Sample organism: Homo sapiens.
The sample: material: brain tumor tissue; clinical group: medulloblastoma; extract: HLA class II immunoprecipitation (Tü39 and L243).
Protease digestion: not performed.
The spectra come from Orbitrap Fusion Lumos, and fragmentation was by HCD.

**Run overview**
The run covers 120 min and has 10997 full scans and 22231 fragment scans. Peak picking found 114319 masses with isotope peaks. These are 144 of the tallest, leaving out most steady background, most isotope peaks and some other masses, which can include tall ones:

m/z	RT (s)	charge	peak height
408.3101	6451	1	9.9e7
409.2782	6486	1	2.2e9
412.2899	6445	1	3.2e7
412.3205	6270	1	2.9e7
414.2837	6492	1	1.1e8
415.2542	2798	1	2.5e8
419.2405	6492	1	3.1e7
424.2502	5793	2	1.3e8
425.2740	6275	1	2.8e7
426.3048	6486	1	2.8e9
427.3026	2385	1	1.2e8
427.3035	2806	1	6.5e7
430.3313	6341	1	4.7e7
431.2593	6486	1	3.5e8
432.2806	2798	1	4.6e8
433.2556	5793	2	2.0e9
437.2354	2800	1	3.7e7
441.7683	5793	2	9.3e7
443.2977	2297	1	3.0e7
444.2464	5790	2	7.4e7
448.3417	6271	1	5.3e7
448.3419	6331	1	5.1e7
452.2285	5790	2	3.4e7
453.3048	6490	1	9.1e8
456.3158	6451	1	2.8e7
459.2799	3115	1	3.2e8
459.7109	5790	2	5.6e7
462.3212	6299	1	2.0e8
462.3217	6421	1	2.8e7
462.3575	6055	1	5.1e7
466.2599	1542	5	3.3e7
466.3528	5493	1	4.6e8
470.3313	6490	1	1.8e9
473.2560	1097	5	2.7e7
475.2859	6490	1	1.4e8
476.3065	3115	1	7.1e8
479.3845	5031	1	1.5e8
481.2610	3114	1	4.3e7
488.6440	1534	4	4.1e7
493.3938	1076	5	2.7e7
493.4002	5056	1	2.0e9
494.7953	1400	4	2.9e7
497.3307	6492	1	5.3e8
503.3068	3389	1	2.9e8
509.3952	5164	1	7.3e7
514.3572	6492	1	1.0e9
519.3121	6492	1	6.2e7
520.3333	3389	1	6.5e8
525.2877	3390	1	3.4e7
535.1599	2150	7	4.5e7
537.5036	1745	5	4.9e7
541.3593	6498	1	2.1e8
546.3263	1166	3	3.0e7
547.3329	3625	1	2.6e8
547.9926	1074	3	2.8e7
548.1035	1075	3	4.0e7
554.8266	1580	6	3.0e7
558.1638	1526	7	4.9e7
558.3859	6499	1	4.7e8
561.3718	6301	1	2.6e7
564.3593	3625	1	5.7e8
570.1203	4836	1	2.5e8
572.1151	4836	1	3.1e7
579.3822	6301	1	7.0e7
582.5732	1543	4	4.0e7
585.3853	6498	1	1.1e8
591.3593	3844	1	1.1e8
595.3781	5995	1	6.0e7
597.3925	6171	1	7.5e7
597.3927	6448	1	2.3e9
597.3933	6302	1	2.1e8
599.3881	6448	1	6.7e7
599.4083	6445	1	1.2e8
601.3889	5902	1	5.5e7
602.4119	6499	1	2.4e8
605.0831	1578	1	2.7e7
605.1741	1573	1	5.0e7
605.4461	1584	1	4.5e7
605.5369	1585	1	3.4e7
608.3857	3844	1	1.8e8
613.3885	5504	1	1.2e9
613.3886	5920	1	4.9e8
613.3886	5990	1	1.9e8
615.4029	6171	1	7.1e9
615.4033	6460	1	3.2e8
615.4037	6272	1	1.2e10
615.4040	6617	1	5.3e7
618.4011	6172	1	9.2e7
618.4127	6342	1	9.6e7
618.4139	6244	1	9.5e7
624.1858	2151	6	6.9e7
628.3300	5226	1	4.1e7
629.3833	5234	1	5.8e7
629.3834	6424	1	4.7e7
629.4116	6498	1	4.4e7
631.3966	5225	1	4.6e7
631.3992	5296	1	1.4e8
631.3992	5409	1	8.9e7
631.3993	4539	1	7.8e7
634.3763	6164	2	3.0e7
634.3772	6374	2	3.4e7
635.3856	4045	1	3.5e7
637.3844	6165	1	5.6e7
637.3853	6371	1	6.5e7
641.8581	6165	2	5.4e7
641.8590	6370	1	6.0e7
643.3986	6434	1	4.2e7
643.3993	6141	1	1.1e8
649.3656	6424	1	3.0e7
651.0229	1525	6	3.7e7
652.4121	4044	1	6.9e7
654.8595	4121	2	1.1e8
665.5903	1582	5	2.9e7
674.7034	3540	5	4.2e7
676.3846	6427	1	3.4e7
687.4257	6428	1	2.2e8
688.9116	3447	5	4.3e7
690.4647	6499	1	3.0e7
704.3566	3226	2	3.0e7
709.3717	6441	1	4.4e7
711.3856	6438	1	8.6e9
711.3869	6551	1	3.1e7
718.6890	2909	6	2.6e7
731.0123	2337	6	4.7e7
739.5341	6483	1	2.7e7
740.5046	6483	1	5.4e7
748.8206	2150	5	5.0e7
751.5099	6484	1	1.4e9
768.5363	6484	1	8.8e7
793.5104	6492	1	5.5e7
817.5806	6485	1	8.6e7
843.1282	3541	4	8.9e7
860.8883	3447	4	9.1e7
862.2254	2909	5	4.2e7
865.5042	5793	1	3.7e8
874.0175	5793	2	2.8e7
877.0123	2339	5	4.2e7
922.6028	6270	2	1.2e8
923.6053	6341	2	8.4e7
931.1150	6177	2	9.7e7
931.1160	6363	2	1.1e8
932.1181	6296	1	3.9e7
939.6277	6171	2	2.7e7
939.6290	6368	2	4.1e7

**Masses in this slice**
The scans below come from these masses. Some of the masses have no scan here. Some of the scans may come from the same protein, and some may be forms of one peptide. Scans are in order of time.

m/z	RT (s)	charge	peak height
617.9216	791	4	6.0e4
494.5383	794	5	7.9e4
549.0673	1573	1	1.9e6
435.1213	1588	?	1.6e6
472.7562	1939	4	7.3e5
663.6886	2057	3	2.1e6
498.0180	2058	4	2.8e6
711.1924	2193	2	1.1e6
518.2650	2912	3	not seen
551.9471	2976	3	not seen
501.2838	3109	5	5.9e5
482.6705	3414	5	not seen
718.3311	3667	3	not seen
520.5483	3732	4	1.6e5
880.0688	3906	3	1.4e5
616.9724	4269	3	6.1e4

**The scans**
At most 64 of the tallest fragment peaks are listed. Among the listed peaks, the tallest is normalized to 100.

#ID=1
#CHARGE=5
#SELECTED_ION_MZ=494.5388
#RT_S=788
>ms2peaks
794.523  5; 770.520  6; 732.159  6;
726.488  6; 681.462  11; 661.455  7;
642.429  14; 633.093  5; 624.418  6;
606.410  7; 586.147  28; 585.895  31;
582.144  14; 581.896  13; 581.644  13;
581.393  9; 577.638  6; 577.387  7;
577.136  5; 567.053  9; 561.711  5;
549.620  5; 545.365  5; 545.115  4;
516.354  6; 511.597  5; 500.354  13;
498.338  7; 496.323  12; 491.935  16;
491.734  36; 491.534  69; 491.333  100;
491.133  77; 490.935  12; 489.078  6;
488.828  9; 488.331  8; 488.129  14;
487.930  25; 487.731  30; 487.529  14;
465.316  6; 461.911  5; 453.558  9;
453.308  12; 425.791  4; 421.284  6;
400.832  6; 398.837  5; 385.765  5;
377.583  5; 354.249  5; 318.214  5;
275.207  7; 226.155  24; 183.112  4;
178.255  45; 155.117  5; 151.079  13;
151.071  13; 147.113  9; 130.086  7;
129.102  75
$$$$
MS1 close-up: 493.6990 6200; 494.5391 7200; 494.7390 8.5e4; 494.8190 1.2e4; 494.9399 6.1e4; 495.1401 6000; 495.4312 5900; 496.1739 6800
Sequence: KAVKPKAAKPKVVKPKKAAPKKK - 0.99
Peaks accounted for: 129.102 (y1-H2O), 130.086 (y1-NH3), 147.113 (y1), 183.112 (b2-NH3), 275.207 (y2), 318.214 (b6-NH3^2), 354.249 (int(KPK)), 385.765 (y7^2), 490.935 (prec-H2O^5), 491.133 (prec-NH3^5), 491.333 (prec-NH3^5 13C), 491.534 (prec-NH3^5 13C2), 491.734 (prec-NH3^5 13C3), 496.323 (int(PKAAK)), 498.338 (y9^2), 500.354 (y4), 516.354 (y14^3), 567.053 (b16^3), 606.410 (y17^3), 642.429 (y6), 661.455 (y12^2), 681.462 (y19^3), 732.159 (b21^3), 770.520 (y7), 794.523 (b8)

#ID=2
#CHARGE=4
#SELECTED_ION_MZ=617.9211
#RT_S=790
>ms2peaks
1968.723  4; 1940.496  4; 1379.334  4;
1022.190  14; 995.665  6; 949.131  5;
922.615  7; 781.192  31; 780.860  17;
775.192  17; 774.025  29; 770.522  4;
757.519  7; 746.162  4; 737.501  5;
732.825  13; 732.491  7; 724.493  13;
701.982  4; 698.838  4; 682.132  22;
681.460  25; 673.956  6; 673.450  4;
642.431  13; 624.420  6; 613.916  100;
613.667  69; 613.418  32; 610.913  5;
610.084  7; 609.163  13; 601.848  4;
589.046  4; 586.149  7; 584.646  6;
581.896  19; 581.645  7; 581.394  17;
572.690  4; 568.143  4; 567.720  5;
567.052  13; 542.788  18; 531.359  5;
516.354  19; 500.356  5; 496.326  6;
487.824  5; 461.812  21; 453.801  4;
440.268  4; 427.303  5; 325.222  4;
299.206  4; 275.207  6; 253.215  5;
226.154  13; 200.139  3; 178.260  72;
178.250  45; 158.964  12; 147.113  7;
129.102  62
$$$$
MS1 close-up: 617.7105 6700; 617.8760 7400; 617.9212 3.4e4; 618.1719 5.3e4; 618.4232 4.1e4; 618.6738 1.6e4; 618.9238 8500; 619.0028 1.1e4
Same neutral mass as scan 1, at another charge and at about the same time. The peaks in common include scan 1's b16^3, y1, y2, y4, y6, y7, y14^3 and y19^3.
Sequence: KAVKPKAAKPKVVKPKKAAPKKK - 0.99
Peaks accounted for: 129.102 (y1-H2O), 147.113 (y1), 200.139 (b2), 275.207 (y2), 299.206 (b3), 325.222 (int(VKP)), 427.303 (b4), 461.812 (b9^2), 496.326 (int(PKAAK)), 500.356 (y4), 516.354 (y14^3), 567.052 (b16^3), 613.418 (prec-H2O^4), 613.667 (prec-NH3^4), 613.916 (prec-NH3^4 13C), 642.431 (y6), 673.450 (b13^2), 673.956 (b13^2 13C), 681.460 (y19^3), 737.501 (b14^2), 770.522 (y7), 774.025 (y14^2), 780.860 (y22^3), 781.192 (y22^3 13C), 922.615 (b9), 995.665 (y9)

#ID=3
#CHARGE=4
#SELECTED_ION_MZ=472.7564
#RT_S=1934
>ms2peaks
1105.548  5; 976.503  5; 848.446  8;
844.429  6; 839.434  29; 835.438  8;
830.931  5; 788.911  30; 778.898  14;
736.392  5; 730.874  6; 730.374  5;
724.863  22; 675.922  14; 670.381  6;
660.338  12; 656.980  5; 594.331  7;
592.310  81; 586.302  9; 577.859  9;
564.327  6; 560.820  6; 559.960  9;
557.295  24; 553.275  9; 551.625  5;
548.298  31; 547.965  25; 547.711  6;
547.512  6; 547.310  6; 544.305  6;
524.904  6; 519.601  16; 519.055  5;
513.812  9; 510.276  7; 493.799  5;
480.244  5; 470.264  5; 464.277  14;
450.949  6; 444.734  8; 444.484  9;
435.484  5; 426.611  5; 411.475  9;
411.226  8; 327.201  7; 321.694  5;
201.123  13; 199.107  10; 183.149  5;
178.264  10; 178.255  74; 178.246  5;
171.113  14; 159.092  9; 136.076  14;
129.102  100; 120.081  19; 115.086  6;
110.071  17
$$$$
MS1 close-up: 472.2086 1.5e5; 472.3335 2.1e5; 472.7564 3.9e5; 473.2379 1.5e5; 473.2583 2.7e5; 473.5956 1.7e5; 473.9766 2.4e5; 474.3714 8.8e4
Sequence: LPTKETIEQEKRSEIS - 0.99
Peaks accounted for: 183.149 (a2), 201.123 (y2-H2O), 327.201 (int(PTK)), 444.484 (y15^4), 444.734 (y15^4 13C), 480.244 (y8-NH3^2), 553.275 (y9^2), 557.295 (b14^3), 559.960 (y14^3), 592.310 (y15^3), 660.338 (y11^2), 670.381 (b6), 724.863 (y12^2), 788.911 (y13^2), 835.438 (b14^2), 839.434 (y14^2), 848.446 (y7), 976.503 (y8), 1105.548 (y9)

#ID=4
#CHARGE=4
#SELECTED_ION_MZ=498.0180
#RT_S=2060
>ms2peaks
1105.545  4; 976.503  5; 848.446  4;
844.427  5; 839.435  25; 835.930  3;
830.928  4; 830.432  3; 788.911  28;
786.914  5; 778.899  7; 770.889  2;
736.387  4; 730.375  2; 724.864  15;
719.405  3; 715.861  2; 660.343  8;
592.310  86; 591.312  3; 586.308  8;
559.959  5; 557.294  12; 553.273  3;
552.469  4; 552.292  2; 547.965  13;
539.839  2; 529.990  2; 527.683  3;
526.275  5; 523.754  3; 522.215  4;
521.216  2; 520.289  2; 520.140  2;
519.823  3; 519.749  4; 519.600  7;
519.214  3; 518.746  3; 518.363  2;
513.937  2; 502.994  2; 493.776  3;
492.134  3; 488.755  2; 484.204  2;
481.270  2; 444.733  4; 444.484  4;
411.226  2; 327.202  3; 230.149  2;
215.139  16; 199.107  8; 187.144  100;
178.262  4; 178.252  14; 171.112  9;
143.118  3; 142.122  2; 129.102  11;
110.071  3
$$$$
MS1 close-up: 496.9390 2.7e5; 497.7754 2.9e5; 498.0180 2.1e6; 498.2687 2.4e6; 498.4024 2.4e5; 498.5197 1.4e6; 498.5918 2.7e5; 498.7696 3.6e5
Compared with scan 3, this peptide measures about 101.05 Da heavier. Shared peaks include that scan's y9^2, y11^2, y12^2, y13^2, y14^2, y14^3, y15^3 and y15^4.
Sequence: TLPTKETIEQEKRSEIS - 0.99
Peaks accounted for: 171.112 (int(PT-CO)), 187.144 (a2), 199.107 (int(PT)), 215.139 (b2), 230.149 (int(TK)), 327.202 (int(PTK)), 444.484 (y15^4), 444.733 (y15^4 13C), 488.755 (y8^2), 526.275 (y13^3), 547.965 (b14^3), 553.273 (y9^2), 557.294 (int(PTKET)), 559.959 (y14^3), 591.312 (y5), 592.310 (y15^3), 660.343 (y11^2), 715.861 (y12-H2O^2), 719.405 (y6), 724.864 (y12^2), 788.911 (y13^2), 830.432 (y7-H2O), 830.928 (y14-NH3^2), 839.435 (y14^2), 848.446 (y7), 976.503 (y8), 1105.545 (y9)

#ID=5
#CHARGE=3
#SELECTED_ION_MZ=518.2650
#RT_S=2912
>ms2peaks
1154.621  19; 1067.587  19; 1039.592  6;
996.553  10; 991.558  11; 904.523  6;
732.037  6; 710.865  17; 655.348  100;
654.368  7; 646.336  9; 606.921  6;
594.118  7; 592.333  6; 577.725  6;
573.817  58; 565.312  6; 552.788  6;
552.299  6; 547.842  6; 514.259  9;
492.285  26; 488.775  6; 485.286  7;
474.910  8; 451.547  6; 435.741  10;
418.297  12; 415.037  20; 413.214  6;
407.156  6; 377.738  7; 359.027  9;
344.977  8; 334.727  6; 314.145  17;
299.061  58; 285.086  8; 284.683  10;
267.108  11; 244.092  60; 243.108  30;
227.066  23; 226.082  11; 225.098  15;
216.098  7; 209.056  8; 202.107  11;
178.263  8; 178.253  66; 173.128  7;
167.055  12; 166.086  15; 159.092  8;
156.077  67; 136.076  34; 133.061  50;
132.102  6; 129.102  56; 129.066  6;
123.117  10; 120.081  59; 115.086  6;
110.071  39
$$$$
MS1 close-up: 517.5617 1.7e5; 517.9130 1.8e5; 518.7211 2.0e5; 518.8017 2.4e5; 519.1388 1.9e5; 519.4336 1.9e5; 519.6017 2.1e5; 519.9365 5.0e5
Sequence: DQYYLRVTTVASH - 0.99
Peaks accounted for: 110.071 (H immonium), 136.076 (Y immonium), 156.077 (y1), 216.098 (a2), 225.098 (y2-H2O), 226.082 (b2-H2O), 227.066 (b2-NH3), 243.108 (y2), 244.092 (b2), 314.145 (y3), 407.156 (b3), 413.214 (y4), 435.741 (y8^2), 492.285 (y9^2), 514.259 (y5), 573.817 (y10^2), 646.336 (y11-H2O^2), 655.348 (y11^2), 710.865 (y12-NH3^2)

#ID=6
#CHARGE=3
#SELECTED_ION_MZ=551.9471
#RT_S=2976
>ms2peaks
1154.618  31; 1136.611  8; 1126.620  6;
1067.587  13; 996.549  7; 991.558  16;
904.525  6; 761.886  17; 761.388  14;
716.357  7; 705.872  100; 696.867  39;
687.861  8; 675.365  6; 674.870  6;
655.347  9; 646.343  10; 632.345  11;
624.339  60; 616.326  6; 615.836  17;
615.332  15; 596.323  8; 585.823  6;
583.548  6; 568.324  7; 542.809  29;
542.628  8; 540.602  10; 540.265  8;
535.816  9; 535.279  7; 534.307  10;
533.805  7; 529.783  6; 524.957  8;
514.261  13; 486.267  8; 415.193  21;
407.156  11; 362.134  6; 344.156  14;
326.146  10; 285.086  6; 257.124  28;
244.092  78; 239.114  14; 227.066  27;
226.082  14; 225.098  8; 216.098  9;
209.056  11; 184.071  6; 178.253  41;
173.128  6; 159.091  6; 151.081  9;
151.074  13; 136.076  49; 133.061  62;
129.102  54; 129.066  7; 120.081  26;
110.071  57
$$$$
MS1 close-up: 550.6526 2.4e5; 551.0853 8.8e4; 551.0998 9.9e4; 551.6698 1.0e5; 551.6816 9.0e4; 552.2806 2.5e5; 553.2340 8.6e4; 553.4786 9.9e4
Against scan 5, the neutral mass is about 101.05 Da heavier. Shared peaks include scan 5's b2 and b3. Shifted by that mass, divided by the ion's charge: scan 5's y1 to 257.124 (y2 here), y2 to 344.156 (y3 here), y3 to 415.193 (y4 here), y4 to 514.261 (y5 here), y8^2 to 486.267 (y9^2 here).
Sequence: DQYYLRVTTVASHT - 0.99
Peaks accounted for: 110.071 (H immonium), 129.066 (y2^2), 136.076 (Y immonium), 216.098 (a2), 225.098 (int(SH)), 226.082 (b2-H2O), 227.066 (b2-NH3), 239.114 (y2-H2O), 244.092 (b2), 257.124 (y2), 326.146 (y3-H2O), 344.156 (y3), 407.156 (b3), 415.193 (y4), 486.267 (y9^2), 514.261 (y5), 533.805 (y10-H2O^2), 542.809 (y10^2), 596.323 (int(YYLR)), 615.332 (y11-H2O^2), 615.836 (y11-H2O^2 13C), 624.339 (y11^2), 696.867 (y12-H2O^2), 705.872 (y12^2), 716.357 (y7), 761.388 (y13-NH3^2), 761.886 (y13-NH3^2 13C), 1067.587 (y10-NH3)

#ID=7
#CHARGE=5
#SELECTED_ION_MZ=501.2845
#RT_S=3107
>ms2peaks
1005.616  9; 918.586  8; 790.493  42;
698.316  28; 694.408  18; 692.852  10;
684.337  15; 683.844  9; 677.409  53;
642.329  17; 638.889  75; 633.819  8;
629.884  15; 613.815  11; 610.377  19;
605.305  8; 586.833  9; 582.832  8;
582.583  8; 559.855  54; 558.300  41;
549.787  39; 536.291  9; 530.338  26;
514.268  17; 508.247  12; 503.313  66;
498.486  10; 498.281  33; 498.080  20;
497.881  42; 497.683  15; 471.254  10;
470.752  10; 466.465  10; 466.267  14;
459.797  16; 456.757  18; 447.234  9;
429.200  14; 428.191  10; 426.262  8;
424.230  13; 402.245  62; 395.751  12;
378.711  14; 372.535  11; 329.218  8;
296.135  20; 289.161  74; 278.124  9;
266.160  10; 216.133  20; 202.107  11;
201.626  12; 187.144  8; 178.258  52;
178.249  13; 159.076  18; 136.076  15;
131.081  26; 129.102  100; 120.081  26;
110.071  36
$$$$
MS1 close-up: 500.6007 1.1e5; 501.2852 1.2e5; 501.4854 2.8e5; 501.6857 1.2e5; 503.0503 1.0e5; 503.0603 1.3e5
Sequence: SAHKGFKGVDAQGTLSKIFKLGGR - 0.99
Peaks accounted for: 110.071 (H immonium), 120.081 (F immonium), 131.081 (a2), 159.076 (b2), 201.626 (y4^2), 216.133 (int(SK)), 266.160 (int(HK)), 278.124 (b3-H2O), 289.161 (y3), 296.135 (b3), 329.218 (int(LSK)), 378.711 (b7^2), 395.751 (y7^2), 402.245 (y4), 424.230 (b4), 426.262 (y12^3), 456.757 (b9^2), 459.797 (y8^2), 497.683 (prec-H2O^5), 497.881 (prec-NH3^5), 498.080 (prec-NH3^5 13C), 498.281 (prec-NH3^5 13C2), 498.486 (prec-NH3^5 13C3), 503.313 (y9^2), 514.268 (b10^2), 530.338 (y5), 549.787 (b11^2), 559.855 (y10^2), 605.305 (b12-NH3^2), 610.377 (y11^2), 613.815 (b12^2), 629.884 (y12-H2O^2), 633.819 (b13-NH3^2), 638.889 (y12^2), 642.329 (b13^2), 677.409 (y6), 683.844 (b14-H2O^2), 684.337 (b14-NH3^2), 692.852 (b14^2), 694.408 (y13-NH3^2), 790.493 (y7), 918.586 (y8), 1005.616 (y9)

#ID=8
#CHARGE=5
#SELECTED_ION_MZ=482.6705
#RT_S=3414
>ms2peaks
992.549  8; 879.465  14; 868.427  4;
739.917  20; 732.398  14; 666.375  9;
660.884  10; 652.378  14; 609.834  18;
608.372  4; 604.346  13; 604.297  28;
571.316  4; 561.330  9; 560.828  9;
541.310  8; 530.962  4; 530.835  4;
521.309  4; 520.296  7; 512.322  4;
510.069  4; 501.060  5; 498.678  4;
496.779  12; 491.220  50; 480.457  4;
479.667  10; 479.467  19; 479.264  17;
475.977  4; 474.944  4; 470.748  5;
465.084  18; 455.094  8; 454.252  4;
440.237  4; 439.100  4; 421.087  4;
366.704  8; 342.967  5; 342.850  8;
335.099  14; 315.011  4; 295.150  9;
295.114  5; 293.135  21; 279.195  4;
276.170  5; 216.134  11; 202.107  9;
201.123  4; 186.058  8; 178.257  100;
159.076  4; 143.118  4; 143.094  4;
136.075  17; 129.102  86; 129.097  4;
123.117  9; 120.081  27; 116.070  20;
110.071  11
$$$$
Sequence: KGFKGVDAQGTLSKIFKLGGRDS - 0.90
Peaks accounted for: 120.081 (F immonium), 366.704 (b7^2), 440.237 (y8^2), 479.264 (prec-NH3^5), 479.467 (prec-NH3^5 13C), 479.667 (prec-NH3^5 13C2), 491.220 (y5), 496.779 (y9^2), 560.828 (y10^2), 561.330 (y10^2 13C), 604.297 (y6), 604.346 (y11^2), 660.884 (y12^2), 732.398 (b7), 739.917 (y14^2), 879.465 (y8), 992.549 (y9)

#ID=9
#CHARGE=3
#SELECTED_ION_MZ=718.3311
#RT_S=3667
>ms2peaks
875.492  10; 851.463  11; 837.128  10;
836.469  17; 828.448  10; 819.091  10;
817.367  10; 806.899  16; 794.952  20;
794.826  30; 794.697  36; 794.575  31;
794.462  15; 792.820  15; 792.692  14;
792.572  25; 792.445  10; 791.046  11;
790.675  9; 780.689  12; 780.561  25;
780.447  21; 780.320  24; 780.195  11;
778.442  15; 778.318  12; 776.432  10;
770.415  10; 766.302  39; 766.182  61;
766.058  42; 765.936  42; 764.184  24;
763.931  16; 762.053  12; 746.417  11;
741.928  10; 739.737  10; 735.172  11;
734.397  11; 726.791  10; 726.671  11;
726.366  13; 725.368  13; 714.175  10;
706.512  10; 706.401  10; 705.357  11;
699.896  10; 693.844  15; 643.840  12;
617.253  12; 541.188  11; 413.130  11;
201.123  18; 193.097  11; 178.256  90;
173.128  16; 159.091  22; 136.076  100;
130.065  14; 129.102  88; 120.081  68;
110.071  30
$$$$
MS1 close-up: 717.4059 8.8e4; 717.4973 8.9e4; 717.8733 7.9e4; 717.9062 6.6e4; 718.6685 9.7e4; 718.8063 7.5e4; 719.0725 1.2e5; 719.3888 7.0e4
Sequence: [Gln->pyro-Glu]-QGEDQYYLRVTTVASHTSD - 0.90
Peaks accounted for: 110.071 (H immonium), 136.076 (Y immonium), 413.130 (b4), 541.188 (b5), 617.253 (y6), 643.840 (y12^2), 725.368 (y13^2), 806.899 (y14^2), 817.367 (y8)

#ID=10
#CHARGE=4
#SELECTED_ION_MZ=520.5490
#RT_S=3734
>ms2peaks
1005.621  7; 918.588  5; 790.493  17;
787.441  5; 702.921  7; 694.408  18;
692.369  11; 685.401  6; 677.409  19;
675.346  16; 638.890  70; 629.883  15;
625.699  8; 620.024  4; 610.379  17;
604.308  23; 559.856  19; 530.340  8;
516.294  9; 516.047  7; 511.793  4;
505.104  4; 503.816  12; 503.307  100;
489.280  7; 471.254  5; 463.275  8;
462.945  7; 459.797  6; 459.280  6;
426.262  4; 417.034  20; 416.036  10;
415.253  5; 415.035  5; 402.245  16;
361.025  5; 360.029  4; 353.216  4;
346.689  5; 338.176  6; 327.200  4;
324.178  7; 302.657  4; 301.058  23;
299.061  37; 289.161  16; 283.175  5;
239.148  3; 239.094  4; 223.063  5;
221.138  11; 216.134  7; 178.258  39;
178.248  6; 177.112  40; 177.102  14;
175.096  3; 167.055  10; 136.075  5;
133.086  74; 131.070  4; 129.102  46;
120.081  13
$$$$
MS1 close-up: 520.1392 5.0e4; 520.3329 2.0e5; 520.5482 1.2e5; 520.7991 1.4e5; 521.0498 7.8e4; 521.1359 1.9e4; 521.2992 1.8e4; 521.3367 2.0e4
Compared with scan 7, the neutral mass is about 423.22 Da lighter. Shared peaks include that scan's y7, y8, y8^2, y9, y10^2, y11^2, y12^2 and y12^3. Moved by the same mass, divided by the ion's charge: scan 7's b10^2 to 302.657 (b6^2 here), b11^2 to 338.176 (b7^2 here).
Sequence: GFKGVDAQGTLSKIFKLGGR - 0.99
Peaks accounted for: 120.081 (F immonium), 177.102 (a2), 216.134 (int(SK)), 289.161 (y3), 302.657 (b6^2), 338.176 (b7^2), 402.245 (y4), 426.262 (y12^3), 459.797 (y8^2), 489.280 (b5), 516.047 (prec-H2O^4), 516.294 (prec-NH3^4), 530.340 (y5), 559.856 (y10^2), 604.308 (b6), 610.379 (y11^2), 625.699 (y18^3), 629.883 (y12-H2O^2), 638.890 (y12^2), 675.346 (b7), 677.409 (y6), 694.408 (y13-NH3^2), 702.921 (y13^2), 787.441 (y15-NH3^2), 790.493 (y7), 918.588 (y8), 1005.621 (y9)

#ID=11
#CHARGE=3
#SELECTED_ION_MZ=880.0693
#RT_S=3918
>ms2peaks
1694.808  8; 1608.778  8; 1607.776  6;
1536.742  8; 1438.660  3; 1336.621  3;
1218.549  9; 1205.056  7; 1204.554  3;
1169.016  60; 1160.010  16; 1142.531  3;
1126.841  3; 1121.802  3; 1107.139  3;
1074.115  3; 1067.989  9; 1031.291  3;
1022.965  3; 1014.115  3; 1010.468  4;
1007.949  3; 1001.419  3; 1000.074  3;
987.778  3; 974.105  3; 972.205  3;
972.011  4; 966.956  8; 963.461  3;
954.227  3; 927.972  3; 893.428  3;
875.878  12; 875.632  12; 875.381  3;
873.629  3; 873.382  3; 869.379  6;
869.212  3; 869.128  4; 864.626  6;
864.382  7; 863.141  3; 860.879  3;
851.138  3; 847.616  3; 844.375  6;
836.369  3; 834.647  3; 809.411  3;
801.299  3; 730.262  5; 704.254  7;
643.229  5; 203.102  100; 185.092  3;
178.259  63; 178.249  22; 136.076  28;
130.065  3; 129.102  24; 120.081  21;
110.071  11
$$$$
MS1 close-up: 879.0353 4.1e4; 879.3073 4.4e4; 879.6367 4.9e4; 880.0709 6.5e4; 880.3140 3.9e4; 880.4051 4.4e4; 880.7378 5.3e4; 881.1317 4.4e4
Sequence: [Gln->pyro-Glu]-QGEDQYYLRVTTVASHTSDSDVPS - 0.90
Peaks accounted for: 110.071 (H immonium), 136.076 (Y immonium), 185.092 (y2-H2O), 203.102 (y2), 704.254 (b6), 966.956 (b17^2), 1010.468 (b18^2), 1067.989 (b19^2), 1160.010 (b21-H2O^2), 1169.016 (b21^2), 1218.549 (b22^2), 1336.621 (b11), 1536.742 (b13), 1607.776 (b14), 1608.778 (b14 13C), 1694.808 (b15)

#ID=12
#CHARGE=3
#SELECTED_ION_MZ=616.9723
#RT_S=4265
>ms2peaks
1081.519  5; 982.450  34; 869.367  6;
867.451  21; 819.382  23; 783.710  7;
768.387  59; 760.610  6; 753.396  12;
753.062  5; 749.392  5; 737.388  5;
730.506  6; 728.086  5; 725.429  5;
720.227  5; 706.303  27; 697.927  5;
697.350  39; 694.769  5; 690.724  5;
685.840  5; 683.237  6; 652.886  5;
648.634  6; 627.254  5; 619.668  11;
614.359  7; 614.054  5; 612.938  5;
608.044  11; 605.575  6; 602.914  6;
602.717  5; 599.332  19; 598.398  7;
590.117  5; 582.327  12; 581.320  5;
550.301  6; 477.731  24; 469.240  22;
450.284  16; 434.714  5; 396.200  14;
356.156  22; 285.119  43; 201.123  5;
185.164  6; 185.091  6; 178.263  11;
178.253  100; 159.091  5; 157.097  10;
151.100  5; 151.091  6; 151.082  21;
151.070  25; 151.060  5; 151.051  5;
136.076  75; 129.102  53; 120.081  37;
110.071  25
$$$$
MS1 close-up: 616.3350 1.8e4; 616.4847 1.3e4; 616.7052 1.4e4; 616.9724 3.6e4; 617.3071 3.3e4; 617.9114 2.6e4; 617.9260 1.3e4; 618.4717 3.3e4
Sequence: SPDDKYIYVADILAHE - 0.99
Peaks accounted for: 110.071 (H immonium), 136.076 (Y immonium), 157.097 (a2), 185.091 (b2), 285.119 (y2), 356.156 (y3), 469.240 (y4), 582.327 (y5), 697.350 (y6), 706.303 (b6), 768.387 (y7), 819.382 (b7), 867.451 (y8), 982.450 (b8), 1081.519 (b9)

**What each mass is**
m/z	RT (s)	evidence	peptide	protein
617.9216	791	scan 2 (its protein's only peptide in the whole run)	KAVKPKAAKPKVVKPKKAAPKKK	H1-2 (rests on one peptide)
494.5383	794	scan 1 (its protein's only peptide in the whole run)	KAVKPKAAKPKVVKPKKAAPKKK	H1-2 (rests on one peptide)
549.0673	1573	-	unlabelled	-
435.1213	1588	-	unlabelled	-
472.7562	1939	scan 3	LPTKETIEQEKRSEIS	TMSB10
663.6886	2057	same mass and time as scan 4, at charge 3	TLPTKETIEQEKRSEIS	TMSB10
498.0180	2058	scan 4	TLPTKETIEQEKRSEIS	TMSB10
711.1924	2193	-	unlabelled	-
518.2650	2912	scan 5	DQYYLRVTTVASH	CLU
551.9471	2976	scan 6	DQYYLRVTTVASHT	CLU
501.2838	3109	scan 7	SAHKGFKGVDAQGTLSKIFKLGGR	MBP
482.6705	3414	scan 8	KGFKGVDAQGTLSKIFKLGGRDS	MBP
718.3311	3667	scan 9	[Gln->pyro-Glu]-QGEDQYYLRVTTVASHTSD	CLU
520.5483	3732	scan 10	GFKGVDAQGTLSKIFKLGGR	MBP
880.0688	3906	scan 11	[Gln->pyro-Glu]-QGEDQYYLRVTTVASHTSDSDVPS	CLU
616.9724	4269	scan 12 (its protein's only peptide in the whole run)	SPDDKYIYVADILAHE	PON2 (rests on one peptide)

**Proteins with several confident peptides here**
- Scans 3 and 4: 2 peptides of Thymosin beta-10 (TMSB10, P63313). These scans cover residues 28-44 of its 44 residues.
- Scans 5, 6, 9 and 11: 4 peptides of Clusterin (CLU, P10909). These scans cover residues 377-400 of its 449 residues.
- Scans 7, 8 and 10: 3 peptides of Myelin basic protein (MBP, P02686). These scans cover residues 270-295 of its 304 residues.